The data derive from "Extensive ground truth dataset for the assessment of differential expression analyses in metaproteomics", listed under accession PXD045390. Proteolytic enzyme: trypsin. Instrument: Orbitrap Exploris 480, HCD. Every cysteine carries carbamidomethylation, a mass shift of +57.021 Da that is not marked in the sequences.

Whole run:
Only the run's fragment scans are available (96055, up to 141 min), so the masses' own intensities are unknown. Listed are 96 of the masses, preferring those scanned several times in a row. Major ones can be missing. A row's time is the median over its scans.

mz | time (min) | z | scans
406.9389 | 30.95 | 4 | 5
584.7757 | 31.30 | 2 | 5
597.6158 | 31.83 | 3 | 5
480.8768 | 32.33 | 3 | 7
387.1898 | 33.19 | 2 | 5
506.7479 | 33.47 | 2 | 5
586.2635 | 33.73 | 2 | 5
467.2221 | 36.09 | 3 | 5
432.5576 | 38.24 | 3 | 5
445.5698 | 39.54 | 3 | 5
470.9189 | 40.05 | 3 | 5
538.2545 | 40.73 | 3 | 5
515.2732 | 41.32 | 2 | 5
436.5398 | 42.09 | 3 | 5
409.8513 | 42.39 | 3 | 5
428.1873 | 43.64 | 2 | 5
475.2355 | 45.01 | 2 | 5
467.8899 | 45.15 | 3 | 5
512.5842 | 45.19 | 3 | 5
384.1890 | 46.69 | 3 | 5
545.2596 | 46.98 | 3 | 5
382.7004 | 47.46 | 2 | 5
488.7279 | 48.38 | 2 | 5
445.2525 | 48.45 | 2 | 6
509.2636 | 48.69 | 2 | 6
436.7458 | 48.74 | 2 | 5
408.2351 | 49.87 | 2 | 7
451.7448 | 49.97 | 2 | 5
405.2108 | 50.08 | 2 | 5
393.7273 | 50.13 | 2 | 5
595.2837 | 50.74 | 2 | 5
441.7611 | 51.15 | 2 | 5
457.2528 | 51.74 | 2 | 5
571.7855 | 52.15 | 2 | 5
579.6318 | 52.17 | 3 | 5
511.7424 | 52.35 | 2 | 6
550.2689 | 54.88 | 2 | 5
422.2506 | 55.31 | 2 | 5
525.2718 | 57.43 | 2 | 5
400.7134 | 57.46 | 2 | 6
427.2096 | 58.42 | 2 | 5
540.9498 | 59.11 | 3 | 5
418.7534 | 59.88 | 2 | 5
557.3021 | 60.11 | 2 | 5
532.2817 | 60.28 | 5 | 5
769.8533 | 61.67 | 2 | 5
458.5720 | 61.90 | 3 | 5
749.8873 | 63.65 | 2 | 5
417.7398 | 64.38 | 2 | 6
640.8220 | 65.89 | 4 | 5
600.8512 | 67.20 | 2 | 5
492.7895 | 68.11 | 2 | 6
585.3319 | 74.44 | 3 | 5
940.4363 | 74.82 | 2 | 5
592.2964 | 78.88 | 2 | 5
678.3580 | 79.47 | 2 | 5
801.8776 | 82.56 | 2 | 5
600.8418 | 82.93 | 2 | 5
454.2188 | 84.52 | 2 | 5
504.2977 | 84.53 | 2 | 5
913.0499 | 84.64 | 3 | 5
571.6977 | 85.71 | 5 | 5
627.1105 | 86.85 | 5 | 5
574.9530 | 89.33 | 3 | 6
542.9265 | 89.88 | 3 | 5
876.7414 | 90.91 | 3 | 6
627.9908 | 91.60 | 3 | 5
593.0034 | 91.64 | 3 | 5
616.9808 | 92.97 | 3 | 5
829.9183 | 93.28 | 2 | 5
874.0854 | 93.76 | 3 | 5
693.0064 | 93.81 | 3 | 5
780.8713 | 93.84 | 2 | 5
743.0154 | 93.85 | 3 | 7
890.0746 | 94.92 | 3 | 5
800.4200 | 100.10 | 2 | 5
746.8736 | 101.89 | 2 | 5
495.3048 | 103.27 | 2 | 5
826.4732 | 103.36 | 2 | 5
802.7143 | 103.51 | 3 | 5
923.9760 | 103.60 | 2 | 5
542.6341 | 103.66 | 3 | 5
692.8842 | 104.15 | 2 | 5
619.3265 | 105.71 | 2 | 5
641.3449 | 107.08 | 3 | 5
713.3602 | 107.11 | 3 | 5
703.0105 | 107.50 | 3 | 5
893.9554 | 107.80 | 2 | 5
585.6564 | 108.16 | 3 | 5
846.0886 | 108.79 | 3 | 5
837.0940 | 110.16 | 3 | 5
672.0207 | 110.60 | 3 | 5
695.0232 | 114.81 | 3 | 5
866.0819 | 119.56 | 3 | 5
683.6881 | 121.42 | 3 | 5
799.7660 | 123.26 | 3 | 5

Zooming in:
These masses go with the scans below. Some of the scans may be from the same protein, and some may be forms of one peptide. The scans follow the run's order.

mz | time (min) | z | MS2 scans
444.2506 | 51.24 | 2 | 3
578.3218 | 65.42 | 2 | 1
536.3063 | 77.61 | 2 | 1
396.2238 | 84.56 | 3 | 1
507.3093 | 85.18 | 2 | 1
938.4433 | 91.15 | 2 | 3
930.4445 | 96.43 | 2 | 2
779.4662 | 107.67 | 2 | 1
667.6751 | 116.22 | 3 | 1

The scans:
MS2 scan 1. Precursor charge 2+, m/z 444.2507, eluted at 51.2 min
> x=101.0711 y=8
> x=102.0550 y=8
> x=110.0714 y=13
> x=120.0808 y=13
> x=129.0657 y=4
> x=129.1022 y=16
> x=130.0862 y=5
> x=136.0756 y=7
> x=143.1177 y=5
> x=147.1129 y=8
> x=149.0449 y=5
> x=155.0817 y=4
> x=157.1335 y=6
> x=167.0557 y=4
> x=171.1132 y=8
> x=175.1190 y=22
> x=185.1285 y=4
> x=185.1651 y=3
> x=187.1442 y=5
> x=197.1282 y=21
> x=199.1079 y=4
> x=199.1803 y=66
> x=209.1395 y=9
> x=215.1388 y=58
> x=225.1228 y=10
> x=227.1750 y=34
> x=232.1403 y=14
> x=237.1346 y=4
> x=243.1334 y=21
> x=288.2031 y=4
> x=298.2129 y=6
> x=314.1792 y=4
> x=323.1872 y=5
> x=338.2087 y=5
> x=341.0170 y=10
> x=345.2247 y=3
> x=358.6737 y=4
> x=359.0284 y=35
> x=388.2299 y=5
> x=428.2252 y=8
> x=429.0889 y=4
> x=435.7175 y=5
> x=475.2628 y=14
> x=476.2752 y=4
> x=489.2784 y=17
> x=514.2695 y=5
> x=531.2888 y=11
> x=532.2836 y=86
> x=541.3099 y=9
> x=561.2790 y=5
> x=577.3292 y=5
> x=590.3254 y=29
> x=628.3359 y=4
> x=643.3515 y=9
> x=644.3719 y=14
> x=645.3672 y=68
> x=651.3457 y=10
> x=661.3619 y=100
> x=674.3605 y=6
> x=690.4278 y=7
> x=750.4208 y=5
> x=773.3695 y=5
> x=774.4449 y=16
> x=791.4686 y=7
Top hit: ELLGSNVR
Estimated confidence: very strong
Source protein: Glycosyl transferase (pssG, Q1MD38, Rhizobium johnstonii)
Peak labels: 102.0550: a(1); 175.1190: y(1); 215.1388: a(2); 225.1228: b(2)-H2O; 243.1334: b(2); 314.1792: y(6)-H2O²⁺; 323.1872: y(6)²⁺; 338.2087: b(3)-H2O; 388.2299: y(3); 475.2628: y(4); 514.2695: y(5)-H2O; 532.2836: y(5); 628.3359: y(6)-NH3; 645.3672: y(6)

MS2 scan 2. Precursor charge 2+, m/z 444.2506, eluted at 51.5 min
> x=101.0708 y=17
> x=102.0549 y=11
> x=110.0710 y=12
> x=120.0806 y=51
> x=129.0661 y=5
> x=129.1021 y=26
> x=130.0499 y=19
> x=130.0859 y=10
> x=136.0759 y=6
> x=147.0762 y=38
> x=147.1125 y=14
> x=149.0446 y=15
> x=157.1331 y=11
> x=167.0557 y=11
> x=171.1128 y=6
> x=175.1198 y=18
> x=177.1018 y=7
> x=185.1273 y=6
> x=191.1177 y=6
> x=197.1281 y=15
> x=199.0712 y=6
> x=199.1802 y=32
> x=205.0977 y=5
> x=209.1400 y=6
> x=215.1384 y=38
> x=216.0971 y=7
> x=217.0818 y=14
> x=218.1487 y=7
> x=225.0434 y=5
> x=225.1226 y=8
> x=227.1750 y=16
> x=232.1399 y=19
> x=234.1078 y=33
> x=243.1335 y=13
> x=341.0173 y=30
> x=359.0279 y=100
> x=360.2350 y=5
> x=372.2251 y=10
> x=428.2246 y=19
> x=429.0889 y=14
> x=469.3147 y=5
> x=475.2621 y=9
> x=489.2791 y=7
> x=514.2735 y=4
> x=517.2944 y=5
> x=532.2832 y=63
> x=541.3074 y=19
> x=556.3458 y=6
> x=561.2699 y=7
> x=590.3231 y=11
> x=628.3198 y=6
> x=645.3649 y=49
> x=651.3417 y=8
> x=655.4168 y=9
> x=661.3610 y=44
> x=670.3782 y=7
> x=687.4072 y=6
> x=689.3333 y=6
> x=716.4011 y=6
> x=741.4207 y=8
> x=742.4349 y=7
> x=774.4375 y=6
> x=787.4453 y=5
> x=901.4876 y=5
Same precursor as scan 1 and at about the same time. Recurring here: that scan's b(2), y(1), y(4), y(5) and y(6).
Top hit: ELLGSNVR
Estimated confidence: very strong
Source protein: Glycosyl transferase (pssG, Q1MD38, Rhizobium johnstonii)
Peak labels: 102.0549: a(1); 175.1198: y(1); 215.1384: a(2); 225.1226: b(2)-H2O; 243.1335: b(2); 475.2621: y(4); 514.2735: y(5)-H2O; 532.2832: y(5); 645.3649: y(6); 741.4207: y(7)-NH3
Probable co-eluting peptide: VGFENADQIGKR, charge 3, m/z 445.23; its peaks: 360.2350: y(3); 716.4011: y(6); 787.4453: y(7); 901.4876: y(8)

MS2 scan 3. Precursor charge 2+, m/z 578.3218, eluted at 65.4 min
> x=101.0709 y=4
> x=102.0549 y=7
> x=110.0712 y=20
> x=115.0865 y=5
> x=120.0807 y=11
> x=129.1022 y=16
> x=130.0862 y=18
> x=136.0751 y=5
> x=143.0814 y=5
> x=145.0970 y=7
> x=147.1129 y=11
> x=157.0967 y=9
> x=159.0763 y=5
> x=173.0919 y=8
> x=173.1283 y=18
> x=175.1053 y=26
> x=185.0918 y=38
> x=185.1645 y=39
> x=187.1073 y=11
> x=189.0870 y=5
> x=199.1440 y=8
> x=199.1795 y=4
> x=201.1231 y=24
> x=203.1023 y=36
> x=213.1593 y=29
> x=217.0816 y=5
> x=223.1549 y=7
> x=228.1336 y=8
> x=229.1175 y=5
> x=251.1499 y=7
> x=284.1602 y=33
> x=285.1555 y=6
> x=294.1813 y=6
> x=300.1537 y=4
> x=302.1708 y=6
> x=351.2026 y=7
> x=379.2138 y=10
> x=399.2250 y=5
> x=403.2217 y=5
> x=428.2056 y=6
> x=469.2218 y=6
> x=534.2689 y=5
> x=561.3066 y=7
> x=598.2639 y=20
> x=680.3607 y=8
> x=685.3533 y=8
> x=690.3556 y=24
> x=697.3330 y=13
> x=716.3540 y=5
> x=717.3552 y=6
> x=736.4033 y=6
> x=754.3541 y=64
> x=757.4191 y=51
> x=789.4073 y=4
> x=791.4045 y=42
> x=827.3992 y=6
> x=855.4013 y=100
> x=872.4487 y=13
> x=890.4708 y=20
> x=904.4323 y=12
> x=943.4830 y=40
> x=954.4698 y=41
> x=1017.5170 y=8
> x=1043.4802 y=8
Top hit: VLADPELATAR
Estimated confidence: strong
Source protein: Dihydrodipicolinate synthase family protein (RL0088, Q1MN76, Rhizobium johnstonii)
Peak labels: 102.0549: imm. E; 185.1645: a(2); 213.1593: b(2); 379.2138: y(7)²⁺; 399.2250: b(4); 757.4191: y(7); 872.4487: y(8); 943.4830: y(9)

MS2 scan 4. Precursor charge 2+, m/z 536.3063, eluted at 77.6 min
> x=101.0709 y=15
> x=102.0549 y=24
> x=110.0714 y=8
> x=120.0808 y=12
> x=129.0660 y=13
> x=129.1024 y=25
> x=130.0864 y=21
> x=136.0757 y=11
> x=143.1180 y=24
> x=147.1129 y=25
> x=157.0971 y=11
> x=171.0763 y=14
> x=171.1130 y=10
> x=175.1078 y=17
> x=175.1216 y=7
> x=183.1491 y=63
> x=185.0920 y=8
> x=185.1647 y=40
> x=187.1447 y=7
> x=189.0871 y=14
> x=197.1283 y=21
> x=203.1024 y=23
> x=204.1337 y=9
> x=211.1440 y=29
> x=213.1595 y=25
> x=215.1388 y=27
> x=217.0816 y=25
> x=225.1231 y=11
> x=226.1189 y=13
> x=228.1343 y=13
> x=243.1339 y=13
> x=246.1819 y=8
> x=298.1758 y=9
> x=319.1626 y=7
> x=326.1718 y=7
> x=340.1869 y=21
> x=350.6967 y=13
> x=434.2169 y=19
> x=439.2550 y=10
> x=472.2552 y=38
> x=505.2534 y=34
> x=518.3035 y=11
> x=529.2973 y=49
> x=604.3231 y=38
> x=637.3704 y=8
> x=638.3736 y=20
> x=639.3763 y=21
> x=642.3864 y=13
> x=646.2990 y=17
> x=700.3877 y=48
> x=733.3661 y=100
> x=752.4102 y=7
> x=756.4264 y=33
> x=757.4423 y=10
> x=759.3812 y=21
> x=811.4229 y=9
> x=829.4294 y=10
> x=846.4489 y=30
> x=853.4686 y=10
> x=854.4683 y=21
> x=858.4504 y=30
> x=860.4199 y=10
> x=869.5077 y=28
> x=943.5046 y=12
Top hit: TTINLPLDGK
Estimated confidence: very strong
Source protein: Dihydrodipicolinate synthase family protein (RL0088, Q1MN76, Rhizobium johnstonii)
Peak labels: 129.1024: y(1)-H2O; 130.0864: y(1)-NH3; 147.1129: y(1); 175.1078: a(2); 185.0920: b(2)-H2O; 203.1024: b(2); 204.1337: y(2); 298.1758: b(3)-H2O; 319.1626: y(3); 529.2973: y(5); 642.3864: y(6); 756.4264: y(7); 869.5077: y(8)

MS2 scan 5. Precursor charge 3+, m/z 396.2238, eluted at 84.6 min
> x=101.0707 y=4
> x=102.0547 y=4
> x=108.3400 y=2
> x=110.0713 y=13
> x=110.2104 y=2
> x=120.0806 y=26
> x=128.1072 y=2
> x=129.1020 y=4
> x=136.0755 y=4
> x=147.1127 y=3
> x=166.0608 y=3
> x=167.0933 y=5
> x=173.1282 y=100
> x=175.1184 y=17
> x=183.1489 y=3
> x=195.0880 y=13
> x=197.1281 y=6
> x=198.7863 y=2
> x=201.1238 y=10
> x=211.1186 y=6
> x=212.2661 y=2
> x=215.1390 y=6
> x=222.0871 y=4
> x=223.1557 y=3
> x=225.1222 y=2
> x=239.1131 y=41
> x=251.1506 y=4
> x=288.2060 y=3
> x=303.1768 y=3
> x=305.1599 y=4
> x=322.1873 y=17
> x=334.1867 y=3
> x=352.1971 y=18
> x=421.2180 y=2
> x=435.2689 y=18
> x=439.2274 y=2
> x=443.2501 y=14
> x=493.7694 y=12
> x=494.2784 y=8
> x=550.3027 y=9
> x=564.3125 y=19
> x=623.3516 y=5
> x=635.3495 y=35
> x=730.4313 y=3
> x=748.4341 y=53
Top hit: SLTHLAELFR
Estimated confidence: very strong
Source protein: Dihydrodipicolinate synthase family protein (RL0088, Q1MN76, Rhizobium johnstonii)
Peak labels: 102.0547: imm. E; 110.0713: imm. H; 120.0806: imm. F; 173.1282: a(2); 175.1184: y(1); 197.1281: int(LT-H2O); 201.1238: b(2); 211.1186: int(TH-CO); 215.1390: int(LT); 223.1557: int(HL-CO); 239.1131: int(TH); 251.1506: int(HL); 303.1768: b(6)-H2O²⁺; 305.1599: y(2)-NH3; 322.1873: y(2); 334.1867: int(LTH-H2O); 352.1971: int(LTH); 421.2180: b(4)-H2O; 435.2689: y(3); 439.2274: b(4); 443.2501: y(7)²⁺; 493.7694: y(8)²⁺; 564.3125: y(4); 623.3516: b(6); 635.3495: y(5); 730.4313: y(6)-H2O; 748.4341: y(6)

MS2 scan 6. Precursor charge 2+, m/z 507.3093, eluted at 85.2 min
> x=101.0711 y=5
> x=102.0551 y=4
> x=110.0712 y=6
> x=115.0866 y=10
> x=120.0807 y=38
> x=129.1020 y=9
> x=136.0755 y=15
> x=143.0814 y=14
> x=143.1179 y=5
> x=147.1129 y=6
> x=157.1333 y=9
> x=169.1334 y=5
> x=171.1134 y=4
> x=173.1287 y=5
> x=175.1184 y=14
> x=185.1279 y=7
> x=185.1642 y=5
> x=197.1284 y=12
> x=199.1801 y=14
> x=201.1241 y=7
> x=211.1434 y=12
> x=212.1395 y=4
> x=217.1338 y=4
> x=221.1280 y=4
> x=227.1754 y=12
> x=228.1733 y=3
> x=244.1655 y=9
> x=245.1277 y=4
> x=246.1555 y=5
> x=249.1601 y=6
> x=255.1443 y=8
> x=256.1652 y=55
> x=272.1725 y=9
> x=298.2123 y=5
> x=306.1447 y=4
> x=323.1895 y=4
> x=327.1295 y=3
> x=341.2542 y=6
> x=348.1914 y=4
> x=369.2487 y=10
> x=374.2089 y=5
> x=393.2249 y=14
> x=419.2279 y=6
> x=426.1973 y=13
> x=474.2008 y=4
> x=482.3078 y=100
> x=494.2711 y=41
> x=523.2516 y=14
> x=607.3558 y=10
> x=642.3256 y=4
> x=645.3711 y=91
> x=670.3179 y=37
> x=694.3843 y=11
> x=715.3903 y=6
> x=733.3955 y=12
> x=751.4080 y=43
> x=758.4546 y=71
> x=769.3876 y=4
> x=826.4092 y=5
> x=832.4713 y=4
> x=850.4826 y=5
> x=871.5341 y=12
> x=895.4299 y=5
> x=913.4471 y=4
Top hit: AAILYPLPR
Estimated confidence: weak
Lower-ranked matches: AALLYPLPR [weak]
I/L variants: identical fragment masses.
Source protein: Glycosyl transferase (pssG, Q1MD38, Rhizobium johnstonii)
Peak labels for the first candidate: 115.0866: a(2); 136.0755: imm. Y; 143.0814: b(2); 157.1333: int(AI-CO); 175.1184: y(1); 185.1279: int(AI); 199.1801: int(IL-CO); 211.1434: int(PL); 227.1754: int(IL); 228.1733: a(3); 255.1443: y(2)-NH3; 256.1652: b(3); 272.1725: y(2); 298.2123: int(AIL); 323.1895: y(5)²⁺; 341.2542: a(4); 369.2487: b(4); 374.2089: int(LYP); 482.3078: y(4); 645.3711: y(5); 758.4546: y(6); 871.5341: y(7)

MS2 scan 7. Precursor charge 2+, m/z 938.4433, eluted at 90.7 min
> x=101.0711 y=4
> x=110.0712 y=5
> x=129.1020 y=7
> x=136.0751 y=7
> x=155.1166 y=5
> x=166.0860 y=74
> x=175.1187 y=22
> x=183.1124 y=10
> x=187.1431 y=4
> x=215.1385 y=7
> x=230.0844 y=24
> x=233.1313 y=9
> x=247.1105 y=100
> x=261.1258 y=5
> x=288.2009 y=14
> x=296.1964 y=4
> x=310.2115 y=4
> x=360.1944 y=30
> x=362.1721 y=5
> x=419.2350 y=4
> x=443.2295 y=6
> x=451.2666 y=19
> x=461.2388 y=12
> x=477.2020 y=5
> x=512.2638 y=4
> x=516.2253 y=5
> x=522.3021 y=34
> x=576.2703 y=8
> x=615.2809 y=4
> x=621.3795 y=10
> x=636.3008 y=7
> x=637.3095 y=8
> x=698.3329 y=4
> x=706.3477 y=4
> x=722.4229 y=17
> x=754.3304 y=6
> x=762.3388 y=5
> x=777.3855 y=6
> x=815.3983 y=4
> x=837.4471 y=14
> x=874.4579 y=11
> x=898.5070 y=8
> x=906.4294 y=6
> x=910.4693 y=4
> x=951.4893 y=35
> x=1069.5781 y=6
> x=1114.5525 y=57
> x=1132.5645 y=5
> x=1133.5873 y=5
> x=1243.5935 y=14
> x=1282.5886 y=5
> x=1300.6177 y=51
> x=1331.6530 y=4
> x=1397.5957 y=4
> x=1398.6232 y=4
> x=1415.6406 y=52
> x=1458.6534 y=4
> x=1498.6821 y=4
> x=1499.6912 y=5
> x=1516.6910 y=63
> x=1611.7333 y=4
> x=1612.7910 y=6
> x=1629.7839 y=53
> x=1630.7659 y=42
Top hit: VM(+15.99)LTDGEYNDTVAYIR
Estimated confidence: very strong
Source protein: Hypothetical exported protein (RL3835, Q1MCK5, Rhizobium johnstonii)
Peak labels: 136.0751: imm. Y; 175.1187: y(1); 183.1124: b(2)-CH4SO; 187.1431: int(LT-CO); 215.1385: int(LT); 233.1313: int(M(+15.99)L-CO); 247.1105: b(2); 261.1258: int(M(+15.99)L); 288.2009: y(2); 296.1964: b(3)-CH4SO; 360.1944: b(3); 362.1721: int(M(+15.99)LT); 443.2295: b(4)-H2O; 451.2666: y(3); 461.2388: b(4); 477.2020: int(M(+15.99)LTD); 522.3021: y(4); 576.2703: b(5); 615.2809: b(6)-H2O; 621.3795: y(5); 698.3329: b(7)-CH4SO; 722.4229: y(6); 762.3388: b(7); 815.3983: y(14)²⁺; 837.4471: y(7); 951.4893: y(8); 1114.5525: y(9); 1243.5935: y(10); 1300.6177: y(11); 1398.6232: y(12)-NH3; 1415.6406: y(12); 1498.6821: y(13)-H2O; 1499.6912: y(13)-H2O M+1; 1516.6910: y(13); 1629.7839: y(14)

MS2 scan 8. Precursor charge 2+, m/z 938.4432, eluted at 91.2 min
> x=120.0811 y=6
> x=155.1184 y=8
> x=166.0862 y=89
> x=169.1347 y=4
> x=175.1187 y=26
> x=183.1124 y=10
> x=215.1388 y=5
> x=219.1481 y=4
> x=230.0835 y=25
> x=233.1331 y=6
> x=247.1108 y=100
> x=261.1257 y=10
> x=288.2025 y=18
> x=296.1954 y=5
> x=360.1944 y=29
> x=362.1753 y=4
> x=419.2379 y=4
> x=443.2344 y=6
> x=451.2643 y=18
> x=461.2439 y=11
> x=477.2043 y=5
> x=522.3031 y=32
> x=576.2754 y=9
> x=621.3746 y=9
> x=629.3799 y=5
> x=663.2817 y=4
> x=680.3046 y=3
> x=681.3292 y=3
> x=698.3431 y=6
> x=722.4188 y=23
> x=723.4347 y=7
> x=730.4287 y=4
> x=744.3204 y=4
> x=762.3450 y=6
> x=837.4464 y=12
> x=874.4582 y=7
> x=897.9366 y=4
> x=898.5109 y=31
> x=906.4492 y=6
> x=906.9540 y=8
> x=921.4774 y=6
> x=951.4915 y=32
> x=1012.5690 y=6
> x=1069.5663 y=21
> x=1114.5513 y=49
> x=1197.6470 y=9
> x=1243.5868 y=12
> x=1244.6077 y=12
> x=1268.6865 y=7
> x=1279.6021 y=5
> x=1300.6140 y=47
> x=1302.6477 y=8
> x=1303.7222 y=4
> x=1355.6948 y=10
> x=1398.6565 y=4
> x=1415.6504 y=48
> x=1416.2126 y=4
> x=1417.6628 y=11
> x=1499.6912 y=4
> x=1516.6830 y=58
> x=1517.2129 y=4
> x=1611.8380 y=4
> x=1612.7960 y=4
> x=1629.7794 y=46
Same precursor as scan 7 and at about the same time. The peaks in common include that scan's y(7), y(8), y(9), y(10), y(11), y(12), y(13) and y(14).
Top hit: VM(+15.99)LTDGEYNDTVAYIR
Estimated confidence: very strong
Source protein: Hypothetical exported protein (RL3835, Q1MCK5, Rhizobium johnstonii)
Peak labels: 175.1187: y(1); 183.1124: b(2)-CH4SO; 215.1388: int(LT); 233.1331: int(M(+15.99)L-CO); 247.1108: b(2); 261.1257: int(M(+15.99)L); 288.2025: y(2); 296.1954: b(3)-CH4SO; 360.1944: b(3); 362.1753: int(M(+15.99)LT); 443.2344: b(4)-H2O; 451.2643: y(3); 461.2439: b(4); 477.2043: int(M(+15.99)LTD); 522.3031: y(4); 576.2754: b(5); 621.3746: y(5); 722.4188: y(6); 744.3204: b(7)-H2O; 762.3450: b(7); 837.4464: y(7); 906.4492: p-CH4SO²⁺; 906.9540: p-CH4SO²⁺ M+1; 951.4915: y(8); 1114.5513: y(9); 1243.5868: y(10); 1300.6140: y(11); 1415.6504: y(12); 1499.6912: y(13)-NH3; 1516.6830: y(13); 1629.7794: y(14)

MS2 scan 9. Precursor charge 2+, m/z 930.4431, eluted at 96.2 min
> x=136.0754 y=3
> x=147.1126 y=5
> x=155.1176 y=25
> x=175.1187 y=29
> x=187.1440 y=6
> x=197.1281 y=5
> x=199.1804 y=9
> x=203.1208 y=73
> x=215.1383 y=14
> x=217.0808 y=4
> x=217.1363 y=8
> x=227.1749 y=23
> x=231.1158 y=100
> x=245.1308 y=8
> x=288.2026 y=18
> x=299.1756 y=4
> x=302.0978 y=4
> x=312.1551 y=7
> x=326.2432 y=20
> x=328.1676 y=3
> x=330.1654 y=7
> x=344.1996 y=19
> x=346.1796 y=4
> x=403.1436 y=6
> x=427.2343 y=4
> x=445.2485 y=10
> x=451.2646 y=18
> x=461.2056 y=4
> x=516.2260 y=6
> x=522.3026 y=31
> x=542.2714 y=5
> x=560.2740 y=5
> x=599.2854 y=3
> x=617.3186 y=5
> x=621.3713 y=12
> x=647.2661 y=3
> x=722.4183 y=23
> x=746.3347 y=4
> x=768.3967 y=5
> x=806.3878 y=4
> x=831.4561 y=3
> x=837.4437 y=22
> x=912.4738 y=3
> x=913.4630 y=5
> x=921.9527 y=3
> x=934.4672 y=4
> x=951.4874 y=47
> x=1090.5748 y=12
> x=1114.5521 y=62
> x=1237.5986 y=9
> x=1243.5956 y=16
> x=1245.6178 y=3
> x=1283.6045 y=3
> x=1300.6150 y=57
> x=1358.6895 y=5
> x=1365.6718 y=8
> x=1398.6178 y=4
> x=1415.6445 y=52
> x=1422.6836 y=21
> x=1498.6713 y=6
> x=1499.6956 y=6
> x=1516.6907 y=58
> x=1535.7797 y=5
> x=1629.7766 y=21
Compared with scan 8, this peptide measures about 16.00 Da lighter. Recurring here: scan 8's y(7), y(8), y(9), y(10), y(11), y(12), y(13) and y(14). Moved by the same mass: scan 8's b(2) to 231.1158, b(3) to 344.1996, b(4) to 445.2485, b(5) to 560.2740, b(7) to 746.3347.
Top hit: VMLTDGEYNDTVAYIR
Estimated confidence: very strong
Source protein: Hypothetical exported protein (RL3835, Q1MCK5, Rhizobium johnstonii)
Peak labels: 136.0754: imm. Y; 175.1187: y(1); 187.1440: int(LT-CO); 197.1281: int(LT-H2O); 203.1208: a(2); 215.1383: int(LT); 217.0808: int(TD); 217.1363: int(ML-CO); 231.1158: b(2); 245.1308: int(ML); 288.2026: y(2); 302.0978: int(DGE); 312.1551: int(LTD-H2O); 328.1676: int(MLT-H2O); 330.1654: int(LTD); 344.1996: b(3); 346.1796: int(MLT); 403.1436: int(TDGE); 427.2343: b(4)-H2O; 445.2485: b(4); 451.2646: y(3); 461.2056: int(MLTD); 522.3026: y(4); 560.2740: b(5); 599.2854: b(6)-H2O; 621.3713: y(5); 722.4183: y(6); 746.3347: b(7); 806.3878: y(14)-H2O²⁺; 837.4437: y(7); 934.4672: y(8)-NH3; 951.4874: y(8); 1114.5521: y(9); 1243.5956: y(10); 1300.6150: y(11); 1398.6178: y(12)-NH3; 1415.6445: y(12); 1498.6713: y(13)-H2O; 1516.6907: y(13); 1629.7766: y(14)
Probable co-eluting peptide: IIVLGGAM(+15.99)GTTTLNADAVK, charge 2, m/z 931.01; its peaks: 147.1126: y(1); 227.1749: b(2); 326.2432: b(3); 831.4561: y(8); 1090.5748: y(11); 1365.6718: y(14); 1422.6836: y(15); 1535.7797: y(16)

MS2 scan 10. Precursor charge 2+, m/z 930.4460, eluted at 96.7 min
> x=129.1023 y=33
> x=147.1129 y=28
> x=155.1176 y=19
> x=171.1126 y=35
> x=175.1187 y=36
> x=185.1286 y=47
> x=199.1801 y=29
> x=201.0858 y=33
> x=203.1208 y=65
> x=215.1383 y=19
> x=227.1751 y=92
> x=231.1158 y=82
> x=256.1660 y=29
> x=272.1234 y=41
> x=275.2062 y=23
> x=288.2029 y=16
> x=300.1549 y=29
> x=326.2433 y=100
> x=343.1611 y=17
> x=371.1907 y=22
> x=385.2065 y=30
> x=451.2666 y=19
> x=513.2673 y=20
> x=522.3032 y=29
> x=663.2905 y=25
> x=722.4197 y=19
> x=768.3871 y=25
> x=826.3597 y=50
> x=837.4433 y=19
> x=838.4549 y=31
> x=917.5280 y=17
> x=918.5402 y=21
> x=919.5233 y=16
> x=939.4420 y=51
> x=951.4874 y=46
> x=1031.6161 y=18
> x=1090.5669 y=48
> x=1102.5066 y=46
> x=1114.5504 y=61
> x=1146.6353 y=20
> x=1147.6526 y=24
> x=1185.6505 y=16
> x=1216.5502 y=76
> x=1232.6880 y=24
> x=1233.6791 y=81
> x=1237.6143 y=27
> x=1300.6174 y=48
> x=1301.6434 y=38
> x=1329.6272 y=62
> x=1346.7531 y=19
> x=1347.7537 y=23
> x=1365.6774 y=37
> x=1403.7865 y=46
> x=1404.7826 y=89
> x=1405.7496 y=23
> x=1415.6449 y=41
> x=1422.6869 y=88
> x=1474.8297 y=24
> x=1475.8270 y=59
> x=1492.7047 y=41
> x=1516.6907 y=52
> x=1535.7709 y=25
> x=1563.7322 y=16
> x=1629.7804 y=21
The same precursor as scan 9. The peaks in common include that scan's y(6), y(7), y(8), y(9), y(11), y(12), y(13) and y(14).
Top hit: VMLTDGEYNDTVAYIR
Estimated confidence: very strong
Source protein: Hypothetical exported protein (RL3835, Q1MCK5, Rhizobium johnstonii)
Peak labels: 175.1187: y(1); 203.1208: a(2); 231.1158: b(2); 288.2029: y(2); 451.2666: y(3); 522.3032: y(4); 722.4197: y(6); 837.4433: y(7); 951.4874: y(8); 1114.5504: y(9); 1300.6174: y(11); 1415.6449: y(12); 1516.6907: y(13); 1629.7804: y(14)
Probable co-eluting peptide: LAAEAGLSDLSLEDVVKK, charge 2, m/z 929.51; its peaks: 147.1129: y(1); 185.1286: b(2); 256.1660: b(3); 275.2062: y(2); 385.2065: b(4); 513.2673: b(6); 917.5280: y(8)

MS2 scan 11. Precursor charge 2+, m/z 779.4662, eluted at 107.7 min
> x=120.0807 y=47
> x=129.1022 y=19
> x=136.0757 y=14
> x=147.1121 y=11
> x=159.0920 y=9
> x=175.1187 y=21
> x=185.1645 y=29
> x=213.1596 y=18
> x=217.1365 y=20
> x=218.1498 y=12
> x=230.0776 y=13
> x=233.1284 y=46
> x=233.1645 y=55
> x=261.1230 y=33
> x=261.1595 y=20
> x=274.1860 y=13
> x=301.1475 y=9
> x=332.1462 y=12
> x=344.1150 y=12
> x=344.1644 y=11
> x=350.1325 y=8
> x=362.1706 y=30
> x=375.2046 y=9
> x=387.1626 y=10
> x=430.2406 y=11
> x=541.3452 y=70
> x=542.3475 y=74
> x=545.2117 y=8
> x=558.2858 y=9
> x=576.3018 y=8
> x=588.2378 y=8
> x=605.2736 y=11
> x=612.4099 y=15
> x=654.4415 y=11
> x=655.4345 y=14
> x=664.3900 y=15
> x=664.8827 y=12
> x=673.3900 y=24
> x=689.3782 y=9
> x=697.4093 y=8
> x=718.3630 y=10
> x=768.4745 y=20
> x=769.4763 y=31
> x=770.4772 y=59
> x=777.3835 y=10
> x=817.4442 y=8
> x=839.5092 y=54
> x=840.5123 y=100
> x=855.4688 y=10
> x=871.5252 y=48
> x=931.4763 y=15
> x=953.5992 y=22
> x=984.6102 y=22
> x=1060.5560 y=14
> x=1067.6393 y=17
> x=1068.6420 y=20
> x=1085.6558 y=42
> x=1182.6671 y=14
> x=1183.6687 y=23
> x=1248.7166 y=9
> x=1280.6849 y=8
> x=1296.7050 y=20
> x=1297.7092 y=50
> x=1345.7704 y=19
Top hit: IVPYTLTGTPIALAK
Estimated confidence: very strong
Source protein: Dihydrodipicolinate synthase family protein (RL0088, Q1MN76, Rhizobium johnstonii)
Peak labels: 129.1022: y(1)-H2O; 136.0757: imm. Y; 147.1121: y(1); 185.1645: a(2); 213.1596: b(2); 218.1498: y(2); 362.1706: int(PYT); 576.3018: int(PYTLT); 612.4099: y(6); 664.3900: y(13)-H2O²⁺; 664.8827: y(13)-NH3²⁺; 673.3900: y(13)²⁺; 770.4772: y(8); 871.5252: y(9); 984.6102: y(10); 1067.6393: y(11)-H2O; 1068.6420: y(11)-H2O M+1; 1085.6558: y(11); 1248.7166: y(12); 1345.7704: y(13)
Probable co-eluting peptide: FINDNIANIPGIVR, charge 2, m/z 778.43; its peaks: 175.1187: y(1); 261.1595: b(2); 274.1860: y(2); 375.2046: b(3); 541.3452: y(5); 768.4745: y(7); 839.5092: y(8)

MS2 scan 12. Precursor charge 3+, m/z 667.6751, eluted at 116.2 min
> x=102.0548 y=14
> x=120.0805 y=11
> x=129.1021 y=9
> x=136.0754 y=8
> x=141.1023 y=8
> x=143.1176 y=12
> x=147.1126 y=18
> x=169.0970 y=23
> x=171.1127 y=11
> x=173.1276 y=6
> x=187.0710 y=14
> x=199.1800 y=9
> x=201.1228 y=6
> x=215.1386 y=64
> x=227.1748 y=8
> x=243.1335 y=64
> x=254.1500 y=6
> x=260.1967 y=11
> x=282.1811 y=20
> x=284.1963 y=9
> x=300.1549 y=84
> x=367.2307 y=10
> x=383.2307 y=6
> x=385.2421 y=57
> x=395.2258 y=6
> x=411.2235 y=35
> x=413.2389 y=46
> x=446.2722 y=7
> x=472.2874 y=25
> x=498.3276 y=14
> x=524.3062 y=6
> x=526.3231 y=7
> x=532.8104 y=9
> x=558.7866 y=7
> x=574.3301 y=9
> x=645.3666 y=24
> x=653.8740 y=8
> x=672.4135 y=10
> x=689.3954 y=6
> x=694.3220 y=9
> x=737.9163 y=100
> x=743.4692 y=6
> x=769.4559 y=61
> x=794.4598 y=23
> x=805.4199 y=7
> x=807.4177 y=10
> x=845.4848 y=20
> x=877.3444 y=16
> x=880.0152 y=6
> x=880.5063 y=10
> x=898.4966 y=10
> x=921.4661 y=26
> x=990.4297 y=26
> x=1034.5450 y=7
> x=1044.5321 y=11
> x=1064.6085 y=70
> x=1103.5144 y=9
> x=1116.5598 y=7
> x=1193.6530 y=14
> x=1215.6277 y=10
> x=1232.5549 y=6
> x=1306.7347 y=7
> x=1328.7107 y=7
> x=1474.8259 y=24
Top hit: SNHEFFDLLEPTVPLSR
Estimated confidence: strong
Source protein: Dihydrodipicolinate synthase family protein (RL0088, Q1MN76, Rhizobium johnstonii)
Peak labels: 102.0548: imm. E; 120.0805: imm. F; 472.2874: y(4); 769.4559: y(7); 877.3444: b(7); 898.4966: y(8); 990.4297: b(8); 1103.5144: b(9); 1232.5549: b(10)
Probable co-eluting peptide: LEGIIPALEPSHAIAEVIK, charge 3, m/z 667.39; its peaks: 147.1126: y(1); 243.1335: b(2); 260.1967: y(2); 300.1549: b(3); 413.2389: b(4); 526.3231: b(5); 743.4692: y(7); 1064.6085: y(10); 1193.6530: y(11); 1306.7347: y(12); 1328.7107: b(13); 1474.8259: y(14)

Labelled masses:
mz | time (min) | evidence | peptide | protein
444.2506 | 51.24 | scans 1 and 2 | ELLGSNVR | pssG
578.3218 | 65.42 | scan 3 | VLADPELATAR | Dihydrodipicolinate synthase family protein (Q1MN76)
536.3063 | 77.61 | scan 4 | TTINLPLDGK | Dihydrodipicolinate synthase family protein (Q1MN76)
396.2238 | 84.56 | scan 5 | SLTHLAELFR | Dihydrodipicolinate synthase family protein (Q1MN76)
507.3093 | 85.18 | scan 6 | AAILYPLPR (I or L uncertain) | pssG
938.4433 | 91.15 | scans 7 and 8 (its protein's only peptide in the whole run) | VM(+15.99)LTDGEYNDTVAYIR | Hypothetical exported protein (Q1MCK5) (rests on one peptide)
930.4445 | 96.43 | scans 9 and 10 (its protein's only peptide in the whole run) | VMLTDGEYNDTVAYIR | Hypothetical exported protein (Q1MCK5) (rests on one peptide)
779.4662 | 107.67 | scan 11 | IVPYTLTGTPIALAK | Dihydrodipicolinate synthase family protein (Q1MN76)
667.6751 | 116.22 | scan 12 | SNHEFFDLLEPTVPLSR | Dihydrodipicolinate synthase family protein (Q1MN76)

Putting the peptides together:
- Scans 1, 2 and 6: 2 peptides of Glycosyl transferase (pssG, Q1MD38, Rhizobium johnstonii). These scans cover residues 175-182 and 279-287 of its 327 residues.
- Scans 3, 4, 5, 11 and 12: 5 peptides of Dihydrodipicolinate synthase family protein (RL0088, Q1MN76, Rhizobium johnstonii). These scans cover residues 2-26, 296-312, 350-359 and 366-376 of its 387 residues.